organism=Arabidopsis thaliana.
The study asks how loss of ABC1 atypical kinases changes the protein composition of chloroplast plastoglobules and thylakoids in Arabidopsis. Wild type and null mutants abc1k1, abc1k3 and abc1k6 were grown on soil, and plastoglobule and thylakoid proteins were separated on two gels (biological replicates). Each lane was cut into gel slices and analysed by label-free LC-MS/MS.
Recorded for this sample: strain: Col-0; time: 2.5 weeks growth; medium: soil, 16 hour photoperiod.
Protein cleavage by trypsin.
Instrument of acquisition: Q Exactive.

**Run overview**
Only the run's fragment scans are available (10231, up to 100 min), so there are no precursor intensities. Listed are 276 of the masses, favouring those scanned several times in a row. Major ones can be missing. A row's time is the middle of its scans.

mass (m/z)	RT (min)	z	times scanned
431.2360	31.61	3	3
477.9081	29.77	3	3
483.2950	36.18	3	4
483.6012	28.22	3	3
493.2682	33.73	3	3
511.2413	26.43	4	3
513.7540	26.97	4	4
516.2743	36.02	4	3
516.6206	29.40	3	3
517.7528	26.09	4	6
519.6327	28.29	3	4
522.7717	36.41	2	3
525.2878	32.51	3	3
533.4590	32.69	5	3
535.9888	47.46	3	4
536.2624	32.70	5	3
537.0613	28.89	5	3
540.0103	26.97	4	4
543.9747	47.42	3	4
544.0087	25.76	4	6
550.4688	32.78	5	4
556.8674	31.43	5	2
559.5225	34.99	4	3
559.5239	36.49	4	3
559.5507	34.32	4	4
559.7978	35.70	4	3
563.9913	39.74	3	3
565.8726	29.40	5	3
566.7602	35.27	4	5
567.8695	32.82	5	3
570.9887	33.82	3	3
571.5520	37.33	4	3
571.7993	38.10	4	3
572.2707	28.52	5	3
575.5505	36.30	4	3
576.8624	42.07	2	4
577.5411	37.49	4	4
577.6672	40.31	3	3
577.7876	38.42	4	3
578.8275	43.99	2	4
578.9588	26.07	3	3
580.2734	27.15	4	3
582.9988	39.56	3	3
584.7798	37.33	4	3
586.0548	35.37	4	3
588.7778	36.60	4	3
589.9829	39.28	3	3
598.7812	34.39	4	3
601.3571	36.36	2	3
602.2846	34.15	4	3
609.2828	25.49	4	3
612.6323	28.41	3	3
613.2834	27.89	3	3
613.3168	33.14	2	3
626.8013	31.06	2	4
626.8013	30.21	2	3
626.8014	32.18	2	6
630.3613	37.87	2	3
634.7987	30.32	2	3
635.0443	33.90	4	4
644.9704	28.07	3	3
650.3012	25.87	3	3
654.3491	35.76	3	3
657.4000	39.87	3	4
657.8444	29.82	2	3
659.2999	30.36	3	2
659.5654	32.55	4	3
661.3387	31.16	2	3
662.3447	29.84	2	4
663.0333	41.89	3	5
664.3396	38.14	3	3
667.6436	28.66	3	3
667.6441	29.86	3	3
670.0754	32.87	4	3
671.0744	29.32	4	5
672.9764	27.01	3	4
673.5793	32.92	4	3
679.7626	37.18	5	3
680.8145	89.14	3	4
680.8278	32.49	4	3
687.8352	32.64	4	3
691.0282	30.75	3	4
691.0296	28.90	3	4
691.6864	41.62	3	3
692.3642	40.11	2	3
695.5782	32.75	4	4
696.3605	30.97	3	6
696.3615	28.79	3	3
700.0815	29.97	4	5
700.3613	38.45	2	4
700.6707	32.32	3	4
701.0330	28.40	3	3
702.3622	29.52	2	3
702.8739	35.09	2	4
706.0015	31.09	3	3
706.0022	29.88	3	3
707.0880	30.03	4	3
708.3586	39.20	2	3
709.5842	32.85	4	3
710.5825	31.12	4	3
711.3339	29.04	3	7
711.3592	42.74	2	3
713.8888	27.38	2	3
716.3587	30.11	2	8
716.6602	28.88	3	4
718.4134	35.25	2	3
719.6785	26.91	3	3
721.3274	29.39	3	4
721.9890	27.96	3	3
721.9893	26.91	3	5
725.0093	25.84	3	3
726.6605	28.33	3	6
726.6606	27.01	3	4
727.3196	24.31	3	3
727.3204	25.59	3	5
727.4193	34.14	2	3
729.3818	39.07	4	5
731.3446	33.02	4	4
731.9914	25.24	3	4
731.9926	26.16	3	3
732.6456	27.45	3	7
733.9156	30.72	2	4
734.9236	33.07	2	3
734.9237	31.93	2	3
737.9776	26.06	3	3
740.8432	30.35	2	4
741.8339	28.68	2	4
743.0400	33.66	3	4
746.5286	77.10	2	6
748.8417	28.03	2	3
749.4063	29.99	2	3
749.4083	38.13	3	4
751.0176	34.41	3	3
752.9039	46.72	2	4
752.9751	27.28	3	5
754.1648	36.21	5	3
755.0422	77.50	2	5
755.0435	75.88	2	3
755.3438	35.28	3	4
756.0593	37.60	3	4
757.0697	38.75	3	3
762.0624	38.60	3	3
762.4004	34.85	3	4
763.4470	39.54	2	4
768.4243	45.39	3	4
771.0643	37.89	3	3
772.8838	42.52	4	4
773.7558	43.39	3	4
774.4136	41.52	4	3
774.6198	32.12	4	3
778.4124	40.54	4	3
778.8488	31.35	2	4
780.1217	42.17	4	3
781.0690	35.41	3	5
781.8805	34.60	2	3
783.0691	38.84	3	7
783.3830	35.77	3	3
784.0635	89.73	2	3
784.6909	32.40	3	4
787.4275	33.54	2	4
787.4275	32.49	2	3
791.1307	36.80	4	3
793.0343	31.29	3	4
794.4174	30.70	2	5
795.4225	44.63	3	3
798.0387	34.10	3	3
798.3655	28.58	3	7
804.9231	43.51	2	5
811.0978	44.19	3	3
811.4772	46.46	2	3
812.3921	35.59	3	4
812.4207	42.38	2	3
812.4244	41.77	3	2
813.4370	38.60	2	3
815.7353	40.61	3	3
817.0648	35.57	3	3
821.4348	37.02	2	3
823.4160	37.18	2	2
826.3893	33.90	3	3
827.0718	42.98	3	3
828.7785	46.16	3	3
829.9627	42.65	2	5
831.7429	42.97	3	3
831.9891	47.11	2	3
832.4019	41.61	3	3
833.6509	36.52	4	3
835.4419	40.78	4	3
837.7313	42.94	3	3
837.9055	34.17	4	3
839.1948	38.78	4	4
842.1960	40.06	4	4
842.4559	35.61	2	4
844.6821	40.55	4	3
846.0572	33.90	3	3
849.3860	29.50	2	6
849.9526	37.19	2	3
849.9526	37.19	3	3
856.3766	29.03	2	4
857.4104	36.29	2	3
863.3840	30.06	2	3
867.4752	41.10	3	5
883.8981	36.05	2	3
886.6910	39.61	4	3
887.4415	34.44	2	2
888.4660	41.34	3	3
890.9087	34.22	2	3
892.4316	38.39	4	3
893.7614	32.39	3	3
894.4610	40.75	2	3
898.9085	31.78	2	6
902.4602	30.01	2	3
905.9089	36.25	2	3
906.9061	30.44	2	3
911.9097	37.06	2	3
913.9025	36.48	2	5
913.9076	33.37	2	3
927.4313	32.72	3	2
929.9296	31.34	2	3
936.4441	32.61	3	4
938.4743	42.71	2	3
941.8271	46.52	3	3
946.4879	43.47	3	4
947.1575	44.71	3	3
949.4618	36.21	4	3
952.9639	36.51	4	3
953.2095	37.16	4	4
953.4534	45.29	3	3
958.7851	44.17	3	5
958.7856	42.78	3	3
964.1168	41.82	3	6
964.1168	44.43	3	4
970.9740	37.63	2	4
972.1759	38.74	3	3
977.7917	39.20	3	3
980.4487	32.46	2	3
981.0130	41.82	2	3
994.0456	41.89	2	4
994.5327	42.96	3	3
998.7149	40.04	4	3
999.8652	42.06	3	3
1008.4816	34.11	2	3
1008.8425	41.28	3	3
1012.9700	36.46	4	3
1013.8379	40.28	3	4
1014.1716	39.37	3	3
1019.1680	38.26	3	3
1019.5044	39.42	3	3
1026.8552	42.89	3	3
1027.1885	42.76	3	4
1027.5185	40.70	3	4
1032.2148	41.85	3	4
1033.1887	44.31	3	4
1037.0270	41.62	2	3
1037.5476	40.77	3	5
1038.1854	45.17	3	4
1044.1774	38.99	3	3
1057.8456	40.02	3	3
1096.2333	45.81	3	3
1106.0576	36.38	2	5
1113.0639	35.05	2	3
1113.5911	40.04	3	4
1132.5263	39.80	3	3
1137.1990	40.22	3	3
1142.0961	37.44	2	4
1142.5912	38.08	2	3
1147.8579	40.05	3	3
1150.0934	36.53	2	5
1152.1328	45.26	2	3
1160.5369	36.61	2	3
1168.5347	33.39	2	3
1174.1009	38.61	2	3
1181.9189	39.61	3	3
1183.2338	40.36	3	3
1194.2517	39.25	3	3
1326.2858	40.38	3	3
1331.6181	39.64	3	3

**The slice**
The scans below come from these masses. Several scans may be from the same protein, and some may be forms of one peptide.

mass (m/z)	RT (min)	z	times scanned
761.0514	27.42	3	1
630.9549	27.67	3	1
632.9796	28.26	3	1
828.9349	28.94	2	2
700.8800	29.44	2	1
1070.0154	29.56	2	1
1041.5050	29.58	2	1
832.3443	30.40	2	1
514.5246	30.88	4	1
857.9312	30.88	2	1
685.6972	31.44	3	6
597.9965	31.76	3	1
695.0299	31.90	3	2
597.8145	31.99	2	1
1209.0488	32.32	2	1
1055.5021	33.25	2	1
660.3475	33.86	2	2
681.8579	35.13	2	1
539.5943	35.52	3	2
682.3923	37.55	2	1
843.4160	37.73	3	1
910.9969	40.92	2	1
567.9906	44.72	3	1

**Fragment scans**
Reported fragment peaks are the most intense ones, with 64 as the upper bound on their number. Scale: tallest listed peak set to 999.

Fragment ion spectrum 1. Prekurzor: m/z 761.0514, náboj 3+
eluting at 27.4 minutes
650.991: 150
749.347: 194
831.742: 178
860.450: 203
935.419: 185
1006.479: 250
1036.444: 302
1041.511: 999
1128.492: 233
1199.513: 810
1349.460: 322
Identified fragments:
- 1036.44: y10
- 1199.51: y11 +Y
- 749.35: y14++ +LGK
- 1041.51: y20++
Top hit: AKANSLAQLGKYTGEGESEEAK - uncertain

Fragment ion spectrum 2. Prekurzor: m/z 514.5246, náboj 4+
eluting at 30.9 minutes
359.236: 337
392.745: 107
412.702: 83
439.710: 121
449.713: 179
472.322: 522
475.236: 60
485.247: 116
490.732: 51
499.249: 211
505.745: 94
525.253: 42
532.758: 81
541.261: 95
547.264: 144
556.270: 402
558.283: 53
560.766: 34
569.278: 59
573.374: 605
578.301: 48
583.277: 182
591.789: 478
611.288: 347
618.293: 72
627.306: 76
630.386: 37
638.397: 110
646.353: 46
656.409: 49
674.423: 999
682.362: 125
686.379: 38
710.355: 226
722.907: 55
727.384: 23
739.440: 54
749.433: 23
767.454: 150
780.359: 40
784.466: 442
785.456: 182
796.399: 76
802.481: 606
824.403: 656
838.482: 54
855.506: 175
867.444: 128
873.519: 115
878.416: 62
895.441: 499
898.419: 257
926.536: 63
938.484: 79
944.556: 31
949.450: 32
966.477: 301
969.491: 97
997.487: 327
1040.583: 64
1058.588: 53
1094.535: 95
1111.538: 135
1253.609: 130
Identified fragments:
- 472.32: y4
- 573.37: y5 +T
- 674.42: y6 +T
- 802.48: y7 +Q
- 873.52: y8 +A
- 944.56: y9 +A
- 558.28: b5
- 898.42: b8 +PEN
- 449.71: b8++
- 997.49: b9 +V
- 499.25: b9++
- 1111.54: b10 +N
- 556.27: b10++
- 591.79: b11++ +A
- 1253.61: b12 +A
- 627.31: b12++
- 656.41: y6-H2O
- 784.47: y7-H2O
- 785.46: y7-NH3
- 855.51: y8-H2O
- 1040.58: y10-H2O
- 490.73: b9-NH3++
- 547.26: b10-H2O++
- 583.28: b11-NH3++
- 969.49: a9
Top hit: TWGGRPENVNAAQTTLLAR - secure

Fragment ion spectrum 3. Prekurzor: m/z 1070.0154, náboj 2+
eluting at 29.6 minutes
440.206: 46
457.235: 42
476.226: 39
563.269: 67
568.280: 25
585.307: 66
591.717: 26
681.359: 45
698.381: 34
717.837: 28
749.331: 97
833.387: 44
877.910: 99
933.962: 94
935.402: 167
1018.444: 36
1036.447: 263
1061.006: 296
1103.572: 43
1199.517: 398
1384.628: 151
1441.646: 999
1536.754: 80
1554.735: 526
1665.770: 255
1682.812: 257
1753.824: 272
Identified fragments:
- 476.23: y4
- 563.27: y5 +S
- 749.33: y7 +GE
- 935.40: y9 +GE
- 1036.45: y10 +T
- 1199.52: y11 +Y
- 1384.63: y12 +K[+57.0215]
- 1441.65: y13 +G
- 1554.74: y14 +L
- 1682.81: y15 +Q
- 1753.82: y16 +A
- 933.96: y17++ +L
- 457.24: b5
- 585.31: b6 +Q
- 698.38: b7 +L
- 1103.57: b10 +GK[+57.0215]Y
- 1018.44: y10-H2O
- 1665.77: y15-NH3
- 833.39: y15-NH3++
- 440.21: b5-NH3
- 568.28: b6-NH3
- 681.36: b7-NH3
- 1061.01: prec-H2O++
Top hit: ANSLAQLGK[+57.0215]YTGEGESEEAK - probable

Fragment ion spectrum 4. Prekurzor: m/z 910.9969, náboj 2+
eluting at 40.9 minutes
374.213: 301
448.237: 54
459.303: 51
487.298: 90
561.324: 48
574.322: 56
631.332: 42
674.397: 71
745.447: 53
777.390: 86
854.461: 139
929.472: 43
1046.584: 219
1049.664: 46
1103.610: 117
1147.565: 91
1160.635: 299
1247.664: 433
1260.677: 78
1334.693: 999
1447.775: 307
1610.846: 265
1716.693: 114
Identified fragments:
- 448.24: y4
- 561.32: y5 +L
- 674.40: y6 +L
- 745.45: y7 +A
- 1046.58: y10 +PGF
- 1103.61: y11 +G
- 1160.64: y12 +G
- 1247.66: y13 +S
- 1334.69: y14 +S
- 1447.78: y15 +L
- 1610.85: y16 +Y
- 854.46: y17++ +P
- 374.21: b3 +LPY
- 487.30: b4 +L
- 574.32: b5 +S
- 929.47: b10
- 1147.57: b12 +FA
- 1260.68: b13 +L
Top hit: LPYLSSGGPGFALLETAK - secure

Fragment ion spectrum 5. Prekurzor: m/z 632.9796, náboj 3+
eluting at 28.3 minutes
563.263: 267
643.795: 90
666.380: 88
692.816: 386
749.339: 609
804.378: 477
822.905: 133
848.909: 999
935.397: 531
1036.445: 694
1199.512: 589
Relative to scan 3, this peptide measures about 242.10 Da lighter. The peaks in common include scan 3's y5, y7, y9, y10 and y11.
Identified fragments:
- 563.26: y5
- 749.34: y7 +GE
- 935.40: y9 +GE
- 1036.45: y10 +T
- 1199.51: y11 +Y
- 692.82: y13++ +GK
- 848.91: y16++ +AQL
- 804.38: y15-H2O++
Top hit: SLAQLGKYTGEGESEEAK - probable

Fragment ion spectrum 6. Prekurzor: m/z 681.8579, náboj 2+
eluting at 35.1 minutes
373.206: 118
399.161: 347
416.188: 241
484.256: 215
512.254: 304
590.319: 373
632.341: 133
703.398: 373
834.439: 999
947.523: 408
Identified fragments:
- 590.32: y6
- 703.40: y7 +L
- 834.44: y8 +M
- 947.52: y9 +I
- 416.19: b4
- 512.25: b5-NH3
- 373.21: internal LSAT
Top hit: NGPFIMLSATKPS - probable

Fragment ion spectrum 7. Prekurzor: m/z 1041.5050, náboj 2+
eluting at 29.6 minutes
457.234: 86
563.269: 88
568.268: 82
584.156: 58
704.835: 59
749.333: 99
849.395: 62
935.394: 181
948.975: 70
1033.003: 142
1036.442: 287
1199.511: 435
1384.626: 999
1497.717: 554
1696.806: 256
Compared with scan 3, this peptide measures about 57.02 Da lighter. Recurring here: that scan's b5, y5, y7, y9, y10 and y11. Moved by the same mass: that scan's y13 to 1384.63, y14 to 1497.72, y16 to 1696.81.
Identified fragments:
- 563.27: y5
- 749.33: y7 +GE
- 935.39: y9 +GE
- 1036.44: y10 +T
- 1199.51: y11 +Y
- 1384.63: y13 +GK
- 1497.72: y14 +L
- 1696.81: y16 +AQ
- 948.98: y18++ +SL
- 457.23: b5
- 568.27: b6-NH3
- 1033.00: prec-NH3++
Top hit: ANSLAQLGKYTGEGESEEAK - secure

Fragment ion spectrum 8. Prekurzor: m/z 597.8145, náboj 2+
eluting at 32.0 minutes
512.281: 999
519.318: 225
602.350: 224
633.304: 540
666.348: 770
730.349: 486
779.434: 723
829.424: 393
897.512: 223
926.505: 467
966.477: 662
Identified fragments:
- 519.32: y5
- 666.35: y6 +M[+15.9949]
- 779.43: y7 +I
- 926.51: y8 +F
- 512.28: y9++ +P
- 602.35: y6-CH4SO
Top hit: NGPFIM[+15.9949]LSATK - secure

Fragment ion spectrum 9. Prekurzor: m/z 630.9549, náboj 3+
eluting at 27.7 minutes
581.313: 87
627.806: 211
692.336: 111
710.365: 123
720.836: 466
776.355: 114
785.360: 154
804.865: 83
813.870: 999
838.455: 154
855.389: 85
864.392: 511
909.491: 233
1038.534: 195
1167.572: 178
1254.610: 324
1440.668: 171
Identified fragments:
- 581.31: y5
- 710.37: y6 +E
- 838.46: y7 +K
- 909.49: y8 +A
- 1038.53: y9 +E
- 1167.57: y10 +E
- 1254.61: y11 +S
- 627.81: y11++
- 692.34: y12++ +E
- 1440.67: y13 +G
- 720.84: y13++
- 785.36: y14++ +E
- 813.87: y15++ +G
- 864.39: y16++ +T
- 776.36: y14-H2O++
- 804.87: y15-H2O++
- 855.39: y16-H2O++
Top hit: YTGEGESEEAKEGMFVK - secure

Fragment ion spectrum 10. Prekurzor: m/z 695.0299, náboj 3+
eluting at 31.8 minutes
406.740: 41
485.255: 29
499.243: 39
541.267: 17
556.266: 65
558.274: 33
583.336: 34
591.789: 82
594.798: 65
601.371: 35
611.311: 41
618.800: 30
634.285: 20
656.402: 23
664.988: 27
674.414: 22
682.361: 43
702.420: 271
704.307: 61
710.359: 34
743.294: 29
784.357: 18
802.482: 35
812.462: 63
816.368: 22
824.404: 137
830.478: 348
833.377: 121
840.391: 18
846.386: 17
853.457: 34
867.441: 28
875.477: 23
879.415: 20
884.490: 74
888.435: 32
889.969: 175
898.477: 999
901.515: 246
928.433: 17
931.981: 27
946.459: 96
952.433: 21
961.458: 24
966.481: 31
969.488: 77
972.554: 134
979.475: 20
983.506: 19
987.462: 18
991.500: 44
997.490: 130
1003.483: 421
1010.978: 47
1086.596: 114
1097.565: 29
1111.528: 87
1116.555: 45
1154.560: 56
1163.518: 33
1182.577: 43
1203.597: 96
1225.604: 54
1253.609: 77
Against scan 2, this peptide measures about 28.00 Da heavier. Recurring here: that scan's b5, b9, b9++, b10, b10++, b11++ and b12. Moved by the same mass: that scan's y5 to 601.37, y6 to 702.42, y7 to 830.48, y8 to 901.52, y9 to 972.55.
Identified fragments:
- 601.37: y5
- 702.42: y6 +T
- 830.48: y7 +Q
- 901.52: y8 +A
- 972.55: y9 +A
- 1086.60: y10 +N
- 898.48: y17++
- 558.27: b5
- 997.49: b9
- 499.24: b9++
- 1111.53: b10 +N
- 556.27: b10++
- 1182.58: b11 +A
- 591.79: b11++
- 1253.61: b12 +A
- 812.46: y7-H2O
- 406.74: y7-H2O++
- 884.49: y8-NH3
- 889.97: y17-NH3++
- 979.48: b9-H2O
- 618.80: b12-NH3++
Top hit: TWGGRPENVNAAQTT[+27.9949]LLAR - favoured / TWGGRPENVNAAQT[+27.9949]TLLAR - outside chance

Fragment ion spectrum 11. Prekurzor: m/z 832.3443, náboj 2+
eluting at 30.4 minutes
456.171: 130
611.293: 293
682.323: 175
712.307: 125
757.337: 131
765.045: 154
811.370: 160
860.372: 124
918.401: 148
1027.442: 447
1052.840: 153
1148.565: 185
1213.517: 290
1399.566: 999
Compared with scan 9, the neutral mass is about 227.17 Da lighter. Moved by the same mass: scan 9's y7 to 611.29 (y5 here), y8 to 682.32 (y6 here), y9 to 811.37 (y7 here), y11 to 1027.44 (y9 here), y13 to 1213.52 (y11 here).
Identified fragments:
- 611.29: y5
- 682.32: y6 +A
- 811.37: y7 +E
- 1027.44: y9 +SE
- 1213.52: y11 +GE
- 1399.57: y13 +GE
Top hit: YTGEGESEEAKEGMF - probable

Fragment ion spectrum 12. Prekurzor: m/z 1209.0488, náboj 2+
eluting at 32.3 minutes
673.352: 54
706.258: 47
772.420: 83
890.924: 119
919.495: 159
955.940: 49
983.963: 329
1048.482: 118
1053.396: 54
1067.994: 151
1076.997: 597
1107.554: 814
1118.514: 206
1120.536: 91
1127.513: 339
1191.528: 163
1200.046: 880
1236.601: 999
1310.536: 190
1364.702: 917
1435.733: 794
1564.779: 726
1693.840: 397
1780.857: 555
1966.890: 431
Compared with scan 9, the neutral mass is about 526.24 Da heavier. Shifted by that mass: scan 9's y5 to 1107.55 (y9 here), y6 to 1236.60 (y10 here), y7 to 1364.70 (y11 here), y8 to 1435.73 (y12 here), y9 to 1564.78 (y13 here).
Identified fragments:
- 673.35: y5
- 772.42: y6 +V
- 919.50: y7 +F
- 1107.55: y9 +GM
- 1236.60: y10 +E
- 1364.70: y11 +K
- 1435.73: y12 +A
- 1564.78: y13 +E
- 1693.84: y14 +E
- 1780.86: y15 +S
- 890.92: y15++
- 1966.89: y17 +GE
- 983.96: y17++
- 1048.48: y18++ +E
- 1077.00: y19++ +G
- 1127.51: y20++ +T
- 1053.40: b10
- 1310.54: b12 +KE
- 1067.99: b19++
- 1118.51: b20++ +T
- 706.26: b7-H2O
- 1200.05: prec-H2O++
Top hit: YTGEGESEEAKEGMFVK[+42.0470]GYTY - probable

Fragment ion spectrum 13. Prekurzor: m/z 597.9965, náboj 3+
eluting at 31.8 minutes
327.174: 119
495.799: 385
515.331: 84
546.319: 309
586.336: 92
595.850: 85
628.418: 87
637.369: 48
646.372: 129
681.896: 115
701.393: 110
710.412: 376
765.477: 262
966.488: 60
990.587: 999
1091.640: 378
Identified fragments:
- 515.33: y4
- 628.42: y5 +L
- 765.48: y6 +H
- 990.59: y8 +PQ
- 495.80: y8++
- 1091.64: y9 +T
- 546.32: y9++
- 595.85: y10++ +V
- 646.37: y11++ +T
- 681.90: y12++ +A
- 710.41: y13++ +G
- 637.37: y11-H2O++
- 701.39: y13-H2O++
Top hit: EGSVGATVTPQHLLLNR - secure

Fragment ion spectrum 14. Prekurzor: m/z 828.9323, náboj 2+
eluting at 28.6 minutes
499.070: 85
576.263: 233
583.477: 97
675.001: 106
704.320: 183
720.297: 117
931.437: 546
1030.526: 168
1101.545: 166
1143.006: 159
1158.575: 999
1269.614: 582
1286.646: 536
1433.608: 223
Identified fragments:
- 576.26: y5
- 704.32: y6 +Q
- 931.44: y8 +NI
- 1030.53: y9 +V
- 1101.55: y10 +A
- 1158.58: y11 +G
- 1286.65: y12 +Q
- 1269.61: y12-NH3
Top hit: LTGVQGAVNIQGEDQK - probable

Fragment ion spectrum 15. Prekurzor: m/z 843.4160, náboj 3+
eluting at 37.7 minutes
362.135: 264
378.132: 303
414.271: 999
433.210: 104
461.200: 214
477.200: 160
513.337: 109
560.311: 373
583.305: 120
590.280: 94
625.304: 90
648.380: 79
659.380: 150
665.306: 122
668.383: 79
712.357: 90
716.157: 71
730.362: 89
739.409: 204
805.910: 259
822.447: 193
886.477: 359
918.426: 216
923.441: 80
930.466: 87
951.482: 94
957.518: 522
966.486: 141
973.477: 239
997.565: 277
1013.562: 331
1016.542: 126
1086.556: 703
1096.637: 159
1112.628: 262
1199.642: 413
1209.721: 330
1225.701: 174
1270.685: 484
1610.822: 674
Identified fragments:
- 668.38: y6
- 739.41: y7 +A
- 886.48: y8 +F
- 957.52: y9 +A
- 1086.56: y10 +E
- 1199.64: y11 +L
- 1270.69: y12 +A
- 1610.82: y15 +PDQ
- 805.91: y15++
- 973.48: y18++ +STM[+15.9949]
- 583.31: b6
- 918.43: b9 +STM[+15.9949]
- 951.48: b10-CH4SO
Top hit: IGPDTVSTM[+15.9949]PDQALEAFADHGIVK - probable

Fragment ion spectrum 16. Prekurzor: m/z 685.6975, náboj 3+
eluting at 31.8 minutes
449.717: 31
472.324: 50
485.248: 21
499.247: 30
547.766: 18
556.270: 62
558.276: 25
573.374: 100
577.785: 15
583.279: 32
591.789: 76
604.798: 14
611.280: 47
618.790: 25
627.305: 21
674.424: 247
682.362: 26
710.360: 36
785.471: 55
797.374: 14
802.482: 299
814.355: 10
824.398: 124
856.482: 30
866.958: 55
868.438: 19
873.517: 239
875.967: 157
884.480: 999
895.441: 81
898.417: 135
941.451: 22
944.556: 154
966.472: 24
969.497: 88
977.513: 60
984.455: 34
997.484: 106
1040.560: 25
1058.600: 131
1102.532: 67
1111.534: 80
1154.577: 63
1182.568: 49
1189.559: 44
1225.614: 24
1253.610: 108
The same neutral mass as scan 2, in a different charge state. The peaks in common include that scan's b12, b12++, y4, y5, y6, y7, y8 and y9.
Identified fragments:
- 472.32: y4
- 573.37: y5 +T
- 674.42: y6 +T
- 802.48: y7 +Q
- 873.52: y8 +A
- 944.56: y9 +A
- 1058.60: y10 +N
- 884.48: y17++
- 977.51: y18++ +W
- 558.28: b5
- 898.42: b8 +PEN
- 449.72: b8++
- 997.48: b9 +V
- 499.25: b9++
- 1111.53: b10 +N
- 556.27: b10++
- 1182.57: b11 +A
- 591.79: b11++
- 1253.61: b12 +A
- 627.31: b12++
- 856.48: y8-NH3
- 875.97: y17-NH3++
- 583.28: b11-NH3++
- 618.79: b12-NH3++
- 969.50: a9
- 1154.58: a11
- 1225.61: a12
Top hit: TWGGRPENVNAAQTTLLAR - secure

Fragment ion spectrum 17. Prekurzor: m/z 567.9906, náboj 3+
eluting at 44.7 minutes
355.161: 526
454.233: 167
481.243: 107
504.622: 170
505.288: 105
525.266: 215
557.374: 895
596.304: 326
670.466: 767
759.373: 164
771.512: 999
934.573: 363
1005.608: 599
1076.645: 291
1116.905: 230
Identified fragments:
- 557.37: y4
- 670.47: y5 +L
- 771.51: y6 +T
- 934.57: y7 +Y
- 1005.61: y8 +A
- 1076.65: y9 +A
- 355.16: internal PEQ
- 454.23: internal PEQV
- 525.27: internal PEQVA
- 596.30: internal PEQVAA
Top hit: ATPEQVAAYTLK[+27.9949]LLR - uncertain

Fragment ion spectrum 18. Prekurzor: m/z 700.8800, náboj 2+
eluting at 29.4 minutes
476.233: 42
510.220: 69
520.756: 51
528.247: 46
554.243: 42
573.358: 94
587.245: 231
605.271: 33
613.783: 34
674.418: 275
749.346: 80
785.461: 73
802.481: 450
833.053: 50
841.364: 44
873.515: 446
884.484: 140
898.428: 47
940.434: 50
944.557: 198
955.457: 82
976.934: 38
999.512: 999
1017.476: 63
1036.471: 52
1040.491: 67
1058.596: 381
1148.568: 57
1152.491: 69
Relative to scan 2, this peptide measures about 654.32 Da lighter. Recurring here: scan 2's y6, y7, y8 and y9.
Identified fragments:
- 674.42: y6
- 802.48: y7 +Q
- 873.52: y8 +A
- 944.56: y9 +A
- 1058.60: y10 +N
- 528.25: b5
- 785.46: y7-NH3
Top hit: ENVNAAQTTLLAR - probable

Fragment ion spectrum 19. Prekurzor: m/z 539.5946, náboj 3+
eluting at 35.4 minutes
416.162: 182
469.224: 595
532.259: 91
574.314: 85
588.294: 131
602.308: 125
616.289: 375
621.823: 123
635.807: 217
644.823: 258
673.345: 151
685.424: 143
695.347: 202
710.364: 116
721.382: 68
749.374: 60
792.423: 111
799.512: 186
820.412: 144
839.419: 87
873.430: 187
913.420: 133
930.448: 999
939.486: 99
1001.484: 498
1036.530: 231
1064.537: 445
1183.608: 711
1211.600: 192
Identified fragments:
- 710.36: y5
- 873.43: y6 +Y
- 930.45: y7 +G
- 1001.48: y8 +A
- 469.22: b4
- 616.29: b5 +F
- 532.26: b9++
- 644.82: b11++ +PQ
- 913.42: y7-NH3
- 635.81: b11-H2O++
- 588.29: a5
Top hit: HSPFFAGYRPQFY - secure

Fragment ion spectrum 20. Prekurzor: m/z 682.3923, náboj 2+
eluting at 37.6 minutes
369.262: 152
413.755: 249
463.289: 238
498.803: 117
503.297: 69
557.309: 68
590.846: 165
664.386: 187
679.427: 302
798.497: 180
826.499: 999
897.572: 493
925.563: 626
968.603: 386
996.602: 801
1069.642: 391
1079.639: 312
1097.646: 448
Identified fragments:
- 369.26: b3 +VLR
- 679.43: b7
- 826.50: b8 +F
- 413.76: b8++
- 925.56: b9 +V
- 463.29: b9++
- 996.60: b10 +A
- 498.80: b10++
- 1097.65: b11 +T
- 1079.64: b11-H2O
- 590.85: b12-H2O++
- 798.50: a8
- 897.57: a9
- 968.60: a10
- 557.31: internal PGGVFV
Top hit: VLRPGGVFVATTF - secure

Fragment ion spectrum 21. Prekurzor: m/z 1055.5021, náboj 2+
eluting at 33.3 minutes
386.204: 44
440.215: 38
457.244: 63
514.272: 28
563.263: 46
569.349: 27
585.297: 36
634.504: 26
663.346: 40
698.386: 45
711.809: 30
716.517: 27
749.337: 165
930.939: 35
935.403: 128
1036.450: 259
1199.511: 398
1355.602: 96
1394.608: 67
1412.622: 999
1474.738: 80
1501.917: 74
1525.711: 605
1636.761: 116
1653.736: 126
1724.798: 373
Against scan 7, the neutral mass is about 27.99 Da heavier. Recurring here: that scan's b5, y5, y7, y9, y10 and y11. Shifted by that mass: that scan's y13 to 1412.62, y14 to 1525.71, y16 to 1724.80.
Identified fragments:
- 563.26: y5
- 749.34: y7 +GE
- 935.40: y9 +GE
- 1036.45: y10 +T
- 1199.51: y11 +Y
- 1355.60: y12 +K[+27.9949]
- 1412.62: y13 +G
- 1525.71: y14 +L
- 1724.80: y16 +AQ
- 386.20: b4
- 457.24: b5 +A
- 585.30: b6 +Q
- 698.39: b7 +L
- 1394.61: y13-H2O
- 1636.76: y15-NH3
- 440.22: b5-NH3
Top hit: ANSLAQLGK[+27.9949]YTGEGESEEAK - probable

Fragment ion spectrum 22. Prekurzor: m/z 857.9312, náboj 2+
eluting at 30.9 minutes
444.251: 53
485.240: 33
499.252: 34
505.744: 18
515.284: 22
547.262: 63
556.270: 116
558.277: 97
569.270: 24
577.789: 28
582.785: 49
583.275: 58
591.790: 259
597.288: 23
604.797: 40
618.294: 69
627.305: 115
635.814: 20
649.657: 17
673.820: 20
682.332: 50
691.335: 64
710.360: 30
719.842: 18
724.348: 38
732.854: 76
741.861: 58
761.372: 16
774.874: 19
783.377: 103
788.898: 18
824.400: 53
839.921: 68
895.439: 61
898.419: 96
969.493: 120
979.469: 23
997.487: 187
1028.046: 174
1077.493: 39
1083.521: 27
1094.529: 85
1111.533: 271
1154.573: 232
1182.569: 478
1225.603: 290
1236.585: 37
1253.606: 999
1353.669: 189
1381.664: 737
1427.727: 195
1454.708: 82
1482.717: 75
Relative to scan 2, this peptide measures about 340.22 Da lighter. Recurring here: scan 2's b8, b9, b9++, b10, b10++, b11++, b12 and b12++.
Identified fragments:
- 1427.73: y14
- 558.28: b5
- 898.42: b8 +PEN
- 997.49: b9 +V
- 499.25: b9++
- 1111.53: b10 +N
- 556.27: b10++
- 1182.57: b11 +A
- 591.79: b11++
- 1253.61: b12 +A
- 627.31: b12++
- 1381.66: b13 +Q
- 691.34: b13++
- 1482.72: b14 +T
- 741.86: b14++
- 444.25: y4-H2O
- 515.28: y5-H2O
- 1353.67: y13-NH3
- 979.47: b9-H2O
- 547.26: b10-H2O++
- 582.79: b11-H2O++
- 583.28: b11-NH3++
- 1236.59: b12-NH3
- 618.29: b12-H2O++
- 682.33: b13-H2O++
- 732.85: b14-H2O++
- 783.38: b15-H2O++
- 969.49: a9
- 1154.57: a11
- 1225.60: a12
- 1454.71: a14
Top hit: TWGGRPENVNAAQTTL - secure

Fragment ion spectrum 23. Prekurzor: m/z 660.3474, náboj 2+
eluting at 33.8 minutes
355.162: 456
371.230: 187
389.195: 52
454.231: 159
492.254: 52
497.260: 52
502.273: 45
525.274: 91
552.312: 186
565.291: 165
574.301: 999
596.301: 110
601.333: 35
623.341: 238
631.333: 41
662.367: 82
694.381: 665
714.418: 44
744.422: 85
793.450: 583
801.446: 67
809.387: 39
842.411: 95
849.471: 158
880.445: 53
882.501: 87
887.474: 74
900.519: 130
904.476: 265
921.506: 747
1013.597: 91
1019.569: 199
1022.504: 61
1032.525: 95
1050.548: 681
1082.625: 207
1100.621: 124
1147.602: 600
Identified fragments:
- 552.31: y4
- 623.34: y5 +A
- 694.38: y6 +A
- 793.45: y7 +V
- 921.51: y8 +Q
- 1050.55: y9 +E
- 1147.60: y10 +P
- 574.30: y10++
- 371.23: y3-H2O
- 904.48: y8-NH3
- 1032.53: y9-H2O
- 565.29: y10-H2O++
- 355.16: internal PEQ
- 454.23: internal PEQV
- 596.30: internal PEQVAA
Top hit: ATPEQVAAYT[+27.9949]LK - probable

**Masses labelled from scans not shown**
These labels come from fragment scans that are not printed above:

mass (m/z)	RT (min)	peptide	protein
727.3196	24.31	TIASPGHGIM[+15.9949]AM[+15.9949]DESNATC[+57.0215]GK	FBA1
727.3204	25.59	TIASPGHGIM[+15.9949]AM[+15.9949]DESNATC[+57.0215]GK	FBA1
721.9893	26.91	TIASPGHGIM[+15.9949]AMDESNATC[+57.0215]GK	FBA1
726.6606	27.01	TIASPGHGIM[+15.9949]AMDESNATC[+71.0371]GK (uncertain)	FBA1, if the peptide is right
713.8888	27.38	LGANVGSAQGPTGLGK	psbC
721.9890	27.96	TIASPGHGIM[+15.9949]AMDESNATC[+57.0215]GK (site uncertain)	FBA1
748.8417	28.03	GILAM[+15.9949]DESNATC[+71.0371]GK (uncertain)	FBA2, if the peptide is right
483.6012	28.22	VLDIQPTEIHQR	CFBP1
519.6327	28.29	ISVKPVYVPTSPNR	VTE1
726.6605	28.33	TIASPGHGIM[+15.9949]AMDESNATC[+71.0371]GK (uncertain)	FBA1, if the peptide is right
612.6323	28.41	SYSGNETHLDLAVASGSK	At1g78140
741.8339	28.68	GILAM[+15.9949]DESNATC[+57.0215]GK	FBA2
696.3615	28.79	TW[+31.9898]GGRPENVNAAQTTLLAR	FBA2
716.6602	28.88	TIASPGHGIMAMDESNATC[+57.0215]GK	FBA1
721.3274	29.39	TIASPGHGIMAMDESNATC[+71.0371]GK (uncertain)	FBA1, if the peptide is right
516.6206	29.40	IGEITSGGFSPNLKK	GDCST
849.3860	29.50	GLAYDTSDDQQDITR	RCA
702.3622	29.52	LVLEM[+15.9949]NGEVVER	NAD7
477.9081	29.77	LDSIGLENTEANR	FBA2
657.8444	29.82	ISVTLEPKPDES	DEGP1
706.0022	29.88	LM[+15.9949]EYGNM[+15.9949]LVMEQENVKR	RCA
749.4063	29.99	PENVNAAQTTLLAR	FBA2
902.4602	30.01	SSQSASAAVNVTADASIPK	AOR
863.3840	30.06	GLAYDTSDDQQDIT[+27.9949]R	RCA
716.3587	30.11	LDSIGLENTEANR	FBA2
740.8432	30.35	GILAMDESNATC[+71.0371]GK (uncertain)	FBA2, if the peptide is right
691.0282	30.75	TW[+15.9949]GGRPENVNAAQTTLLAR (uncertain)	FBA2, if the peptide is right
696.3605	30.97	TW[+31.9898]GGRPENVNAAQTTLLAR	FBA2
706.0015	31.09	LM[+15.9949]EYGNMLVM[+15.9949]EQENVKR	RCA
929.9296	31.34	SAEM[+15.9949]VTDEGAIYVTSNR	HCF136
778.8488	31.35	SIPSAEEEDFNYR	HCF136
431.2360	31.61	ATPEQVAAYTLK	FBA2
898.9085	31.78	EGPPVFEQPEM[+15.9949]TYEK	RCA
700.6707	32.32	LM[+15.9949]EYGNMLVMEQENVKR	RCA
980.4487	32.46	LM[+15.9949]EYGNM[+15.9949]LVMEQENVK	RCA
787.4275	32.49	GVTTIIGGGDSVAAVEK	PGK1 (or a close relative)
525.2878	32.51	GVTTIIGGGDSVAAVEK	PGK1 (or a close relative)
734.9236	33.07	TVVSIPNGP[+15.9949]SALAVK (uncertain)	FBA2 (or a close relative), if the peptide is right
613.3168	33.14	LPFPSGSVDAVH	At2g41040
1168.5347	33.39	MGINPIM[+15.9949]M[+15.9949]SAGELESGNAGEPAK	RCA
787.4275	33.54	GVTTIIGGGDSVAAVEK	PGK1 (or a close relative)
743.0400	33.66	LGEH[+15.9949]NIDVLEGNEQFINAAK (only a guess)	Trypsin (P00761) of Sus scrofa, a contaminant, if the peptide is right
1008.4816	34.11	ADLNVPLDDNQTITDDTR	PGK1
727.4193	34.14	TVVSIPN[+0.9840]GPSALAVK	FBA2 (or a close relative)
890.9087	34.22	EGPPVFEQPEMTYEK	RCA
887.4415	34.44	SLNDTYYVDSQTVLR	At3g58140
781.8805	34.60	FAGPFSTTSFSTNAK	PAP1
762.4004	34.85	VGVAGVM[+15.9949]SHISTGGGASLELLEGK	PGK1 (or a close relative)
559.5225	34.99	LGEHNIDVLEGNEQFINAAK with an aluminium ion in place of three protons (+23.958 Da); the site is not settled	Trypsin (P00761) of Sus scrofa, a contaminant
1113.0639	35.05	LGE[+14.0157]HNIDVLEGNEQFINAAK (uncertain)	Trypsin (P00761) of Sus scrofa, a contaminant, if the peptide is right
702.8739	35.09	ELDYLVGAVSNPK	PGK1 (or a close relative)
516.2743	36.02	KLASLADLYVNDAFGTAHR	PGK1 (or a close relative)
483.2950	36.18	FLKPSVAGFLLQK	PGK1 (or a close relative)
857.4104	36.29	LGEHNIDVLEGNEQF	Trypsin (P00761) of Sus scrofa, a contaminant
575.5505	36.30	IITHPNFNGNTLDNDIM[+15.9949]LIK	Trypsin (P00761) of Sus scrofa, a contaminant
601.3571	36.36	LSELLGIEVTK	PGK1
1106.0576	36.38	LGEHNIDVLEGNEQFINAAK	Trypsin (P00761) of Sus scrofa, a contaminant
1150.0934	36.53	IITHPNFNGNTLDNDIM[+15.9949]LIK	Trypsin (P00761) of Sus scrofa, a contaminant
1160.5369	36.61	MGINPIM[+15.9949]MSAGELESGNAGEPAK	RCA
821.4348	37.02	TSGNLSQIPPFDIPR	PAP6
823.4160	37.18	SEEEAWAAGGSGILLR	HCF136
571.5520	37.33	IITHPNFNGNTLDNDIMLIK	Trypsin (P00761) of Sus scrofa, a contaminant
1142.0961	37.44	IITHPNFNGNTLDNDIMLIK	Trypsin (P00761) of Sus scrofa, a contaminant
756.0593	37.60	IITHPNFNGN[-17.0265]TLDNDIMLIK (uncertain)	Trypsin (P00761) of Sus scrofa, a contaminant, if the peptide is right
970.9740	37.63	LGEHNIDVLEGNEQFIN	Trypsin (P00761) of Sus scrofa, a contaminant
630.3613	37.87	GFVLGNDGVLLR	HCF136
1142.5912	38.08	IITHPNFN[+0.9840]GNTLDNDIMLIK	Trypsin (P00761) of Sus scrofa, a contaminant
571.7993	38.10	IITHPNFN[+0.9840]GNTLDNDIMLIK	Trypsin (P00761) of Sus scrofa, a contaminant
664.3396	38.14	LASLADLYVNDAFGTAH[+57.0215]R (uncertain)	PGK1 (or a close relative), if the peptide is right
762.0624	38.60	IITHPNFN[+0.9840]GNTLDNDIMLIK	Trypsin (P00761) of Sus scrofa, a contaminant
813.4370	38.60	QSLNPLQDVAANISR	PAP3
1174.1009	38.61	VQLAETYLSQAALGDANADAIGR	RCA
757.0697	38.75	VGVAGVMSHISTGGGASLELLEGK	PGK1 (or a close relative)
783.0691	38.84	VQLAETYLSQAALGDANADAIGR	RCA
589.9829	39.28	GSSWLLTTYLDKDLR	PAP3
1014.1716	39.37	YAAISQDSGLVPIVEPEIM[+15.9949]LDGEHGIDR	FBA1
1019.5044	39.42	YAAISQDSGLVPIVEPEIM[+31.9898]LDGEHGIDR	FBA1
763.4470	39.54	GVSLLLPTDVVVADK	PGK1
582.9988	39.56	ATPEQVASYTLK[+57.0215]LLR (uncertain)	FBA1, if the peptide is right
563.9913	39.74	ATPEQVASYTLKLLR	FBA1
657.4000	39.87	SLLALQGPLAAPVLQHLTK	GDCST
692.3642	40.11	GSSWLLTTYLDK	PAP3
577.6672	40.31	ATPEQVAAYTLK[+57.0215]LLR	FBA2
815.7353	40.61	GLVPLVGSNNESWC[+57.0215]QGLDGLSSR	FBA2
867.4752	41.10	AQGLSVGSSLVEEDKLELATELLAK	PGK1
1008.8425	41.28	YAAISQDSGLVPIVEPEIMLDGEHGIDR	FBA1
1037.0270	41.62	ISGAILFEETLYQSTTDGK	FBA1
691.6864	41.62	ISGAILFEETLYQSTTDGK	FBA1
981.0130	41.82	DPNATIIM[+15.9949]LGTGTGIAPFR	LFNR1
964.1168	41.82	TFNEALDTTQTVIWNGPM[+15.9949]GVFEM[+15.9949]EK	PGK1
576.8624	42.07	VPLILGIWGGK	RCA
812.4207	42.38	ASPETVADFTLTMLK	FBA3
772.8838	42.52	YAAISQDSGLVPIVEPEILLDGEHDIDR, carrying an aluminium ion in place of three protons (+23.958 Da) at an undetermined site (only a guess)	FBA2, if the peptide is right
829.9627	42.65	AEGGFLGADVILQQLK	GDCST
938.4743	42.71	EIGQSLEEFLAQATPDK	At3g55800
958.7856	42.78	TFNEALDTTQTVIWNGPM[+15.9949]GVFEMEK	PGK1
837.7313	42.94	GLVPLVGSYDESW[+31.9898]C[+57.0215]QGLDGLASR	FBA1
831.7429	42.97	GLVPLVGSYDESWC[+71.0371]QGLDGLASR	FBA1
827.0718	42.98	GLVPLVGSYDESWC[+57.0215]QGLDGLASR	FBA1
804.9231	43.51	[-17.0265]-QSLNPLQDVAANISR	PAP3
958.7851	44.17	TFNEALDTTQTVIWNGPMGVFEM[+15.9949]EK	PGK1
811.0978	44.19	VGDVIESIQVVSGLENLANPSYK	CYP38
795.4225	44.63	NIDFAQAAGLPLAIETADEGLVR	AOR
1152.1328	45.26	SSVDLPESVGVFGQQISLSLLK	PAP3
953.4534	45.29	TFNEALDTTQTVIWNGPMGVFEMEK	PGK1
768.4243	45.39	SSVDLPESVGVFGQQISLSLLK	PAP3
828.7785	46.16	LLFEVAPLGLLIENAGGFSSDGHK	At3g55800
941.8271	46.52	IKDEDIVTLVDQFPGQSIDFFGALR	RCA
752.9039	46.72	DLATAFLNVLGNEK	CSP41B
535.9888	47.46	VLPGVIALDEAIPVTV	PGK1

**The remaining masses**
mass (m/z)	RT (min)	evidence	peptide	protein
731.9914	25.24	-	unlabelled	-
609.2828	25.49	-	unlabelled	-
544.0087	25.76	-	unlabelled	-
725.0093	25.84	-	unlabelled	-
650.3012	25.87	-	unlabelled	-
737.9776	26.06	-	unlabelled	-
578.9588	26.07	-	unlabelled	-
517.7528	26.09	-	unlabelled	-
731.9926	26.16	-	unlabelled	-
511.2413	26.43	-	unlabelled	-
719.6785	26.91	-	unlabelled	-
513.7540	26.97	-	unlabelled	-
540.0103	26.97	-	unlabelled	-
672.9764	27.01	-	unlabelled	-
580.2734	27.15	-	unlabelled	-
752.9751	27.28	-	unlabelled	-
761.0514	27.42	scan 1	AKANSLAQLGKYTGEGESEEAK (uncertain)	FBA2 (or a close relative), if the peptide is right
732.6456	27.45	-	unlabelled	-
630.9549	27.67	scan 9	YTGEGESEEAKEGMFVK	FBA2 (or a close relative)
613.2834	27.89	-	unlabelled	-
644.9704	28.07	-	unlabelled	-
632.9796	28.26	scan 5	SLAQLGKYTGEGESEEAK	FBA2 (or a close relative)
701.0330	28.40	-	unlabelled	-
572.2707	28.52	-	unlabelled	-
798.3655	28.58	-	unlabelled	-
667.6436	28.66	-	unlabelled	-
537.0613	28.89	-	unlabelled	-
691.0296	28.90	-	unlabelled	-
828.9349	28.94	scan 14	LTGVQGAVNIQGEDQK	CFBP1
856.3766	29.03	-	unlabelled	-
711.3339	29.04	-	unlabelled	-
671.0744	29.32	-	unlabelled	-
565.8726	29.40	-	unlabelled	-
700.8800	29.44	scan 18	ENVNAAQTTLLAR	FBA2
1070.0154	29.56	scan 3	ANSLAQLGK[+57.0215]YTGEGESEEAK	FBA2 (or a close relative)
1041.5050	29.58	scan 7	ANSLAQLGKYTGEGESEEAK	FBA2 (or a close relative)
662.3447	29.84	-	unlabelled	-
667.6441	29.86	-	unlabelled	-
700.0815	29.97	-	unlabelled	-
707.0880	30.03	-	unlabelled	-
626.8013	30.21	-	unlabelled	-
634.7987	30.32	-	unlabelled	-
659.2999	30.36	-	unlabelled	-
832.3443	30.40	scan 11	YTGEGESEEAKEGMF	FBA2 (or a close relative)
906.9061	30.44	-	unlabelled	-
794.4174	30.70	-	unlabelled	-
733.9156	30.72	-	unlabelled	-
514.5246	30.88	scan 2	TWGGRPENVNAAQTTLLAR	FBA2
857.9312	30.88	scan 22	TWGGRPENVNAAQTTL	FBA2
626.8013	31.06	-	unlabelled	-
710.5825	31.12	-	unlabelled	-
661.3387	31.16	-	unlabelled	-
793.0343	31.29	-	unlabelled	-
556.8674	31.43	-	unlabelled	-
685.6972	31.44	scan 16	TWGGRPENVNAAQTTLLAR	FBA2
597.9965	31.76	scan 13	EGSVGATVTPQHLLLNR	PYR4
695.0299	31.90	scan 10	TWGGRPENVNAAQTT[+27.9949]LLAR (site uncertain)	FBA2
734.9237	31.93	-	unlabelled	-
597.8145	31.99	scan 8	NGPFIM[+15.9949]LSATK	At1g78140
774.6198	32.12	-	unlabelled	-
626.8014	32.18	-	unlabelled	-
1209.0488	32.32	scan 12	YTGEGESEEAKEGMFVK[+42.0470]GYTY	FBA2 (or a close relative)
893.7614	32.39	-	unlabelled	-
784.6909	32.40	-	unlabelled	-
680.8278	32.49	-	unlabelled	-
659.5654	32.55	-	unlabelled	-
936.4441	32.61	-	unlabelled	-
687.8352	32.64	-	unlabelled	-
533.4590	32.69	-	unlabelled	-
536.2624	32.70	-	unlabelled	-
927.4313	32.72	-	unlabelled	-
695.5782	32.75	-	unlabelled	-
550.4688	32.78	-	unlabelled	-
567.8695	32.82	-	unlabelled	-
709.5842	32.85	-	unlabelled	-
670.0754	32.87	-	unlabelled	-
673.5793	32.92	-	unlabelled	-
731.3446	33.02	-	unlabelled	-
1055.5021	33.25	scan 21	ANSLAQLGK[+27.9949]YTGEGESEEAK	FBA2 (or a close relative)
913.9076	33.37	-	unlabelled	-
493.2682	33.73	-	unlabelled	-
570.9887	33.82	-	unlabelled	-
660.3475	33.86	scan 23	ATPEQVAAYT[+27.9949]LK	FBA2
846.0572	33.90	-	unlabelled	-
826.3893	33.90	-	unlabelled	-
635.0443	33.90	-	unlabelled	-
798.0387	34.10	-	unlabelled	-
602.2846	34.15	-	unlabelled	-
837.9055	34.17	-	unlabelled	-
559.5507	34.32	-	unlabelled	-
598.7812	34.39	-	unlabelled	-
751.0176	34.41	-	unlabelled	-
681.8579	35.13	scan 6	NGPFIMLSATKPS	At1g78140
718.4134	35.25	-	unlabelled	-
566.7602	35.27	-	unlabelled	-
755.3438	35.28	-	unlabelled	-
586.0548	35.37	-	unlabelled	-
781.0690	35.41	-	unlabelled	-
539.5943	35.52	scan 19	HSPFFAGYRPQFY	TUFA
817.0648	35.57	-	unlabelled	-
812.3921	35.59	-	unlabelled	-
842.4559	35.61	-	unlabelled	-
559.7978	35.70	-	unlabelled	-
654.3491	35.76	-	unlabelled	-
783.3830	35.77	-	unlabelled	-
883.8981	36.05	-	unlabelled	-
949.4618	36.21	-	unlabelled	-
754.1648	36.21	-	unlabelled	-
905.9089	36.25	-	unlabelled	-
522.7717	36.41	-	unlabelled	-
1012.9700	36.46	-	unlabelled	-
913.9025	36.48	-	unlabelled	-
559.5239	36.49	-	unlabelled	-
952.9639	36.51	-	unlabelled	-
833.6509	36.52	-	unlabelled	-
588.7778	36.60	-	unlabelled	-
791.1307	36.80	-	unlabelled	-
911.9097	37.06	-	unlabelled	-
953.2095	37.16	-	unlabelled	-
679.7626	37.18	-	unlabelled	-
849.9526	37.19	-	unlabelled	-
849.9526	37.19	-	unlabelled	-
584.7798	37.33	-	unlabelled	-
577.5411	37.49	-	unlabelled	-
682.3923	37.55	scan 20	VLRPGGVFVATTF	At1g78140
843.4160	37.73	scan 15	IGPDTVSTM[+15.9949]PDQALEAFADHGIVK	Transaldolase (A0A654G0W2)
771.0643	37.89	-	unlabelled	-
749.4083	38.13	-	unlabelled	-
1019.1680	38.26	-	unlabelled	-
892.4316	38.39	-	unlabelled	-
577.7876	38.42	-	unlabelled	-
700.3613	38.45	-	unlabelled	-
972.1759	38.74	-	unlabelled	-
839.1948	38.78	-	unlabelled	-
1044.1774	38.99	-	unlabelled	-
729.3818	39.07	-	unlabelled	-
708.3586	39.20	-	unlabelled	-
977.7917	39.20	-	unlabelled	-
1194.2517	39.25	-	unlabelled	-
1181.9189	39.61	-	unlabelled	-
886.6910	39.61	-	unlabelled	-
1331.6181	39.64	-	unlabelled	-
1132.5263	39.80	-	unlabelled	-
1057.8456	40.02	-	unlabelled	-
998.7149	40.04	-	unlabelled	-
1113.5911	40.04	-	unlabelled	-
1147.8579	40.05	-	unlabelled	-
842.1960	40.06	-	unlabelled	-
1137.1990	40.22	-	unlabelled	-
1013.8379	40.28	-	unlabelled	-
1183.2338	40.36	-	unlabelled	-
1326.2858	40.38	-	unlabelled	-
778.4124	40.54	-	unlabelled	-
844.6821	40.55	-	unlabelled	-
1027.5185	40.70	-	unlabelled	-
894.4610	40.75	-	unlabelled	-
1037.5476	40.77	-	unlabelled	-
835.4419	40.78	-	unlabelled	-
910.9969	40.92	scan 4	LPYLSSGGPGFALLETAK	hypothetical protein (A0A178W824)
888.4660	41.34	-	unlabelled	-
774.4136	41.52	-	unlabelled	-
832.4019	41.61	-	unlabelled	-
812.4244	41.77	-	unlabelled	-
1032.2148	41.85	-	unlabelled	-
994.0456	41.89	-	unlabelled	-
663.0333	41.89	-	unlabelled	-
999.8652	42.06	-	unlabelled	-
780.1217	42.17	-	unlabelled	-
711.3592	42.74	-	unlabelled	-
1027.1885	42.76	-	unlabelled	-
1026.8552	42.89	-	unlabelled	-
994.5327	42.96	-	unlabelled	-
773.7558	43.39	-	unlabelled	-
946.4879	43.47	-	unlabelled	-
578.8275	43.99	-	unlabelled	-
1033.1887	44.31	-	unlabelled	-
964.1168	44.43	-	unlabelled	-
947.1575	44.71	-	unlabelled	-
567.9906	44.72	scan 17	ATPEQVAAYTLK[+27.9949]LLR (only a guess)	FBA2, if the peptide is right
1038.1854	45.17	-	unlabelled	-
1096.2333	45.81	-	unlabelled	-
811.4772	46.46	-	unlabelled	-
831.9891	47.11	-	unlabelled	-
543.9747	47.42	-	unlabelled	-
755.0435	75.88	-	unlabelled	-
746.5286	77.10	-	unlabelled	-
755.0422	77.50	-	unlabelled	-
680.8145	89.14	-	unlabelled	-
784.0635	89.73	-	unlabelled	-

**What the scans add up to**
- Scans 2, 3, 5, 7, 9, 10, 11, 12, 16, 18, 21, 22 and 23: 9 peptides of Fructose-bisphosphate aldolase 2, chloroplastic (FBA2, Q944G9). These scans cover residues 281-292, 348-366 and 369-398 of its 398 residues. 5 of the peptides could also come from a close relative. Scans 1 and 17 may belong here too.
- Scans 6, 8 and 20: 3 peptides of Uncharacterized methyltransferase At1g78140, chloroplastic (At1g78140, Q8LBV4). These scans cover residues 280-292 and 343-355 of its 355 residues.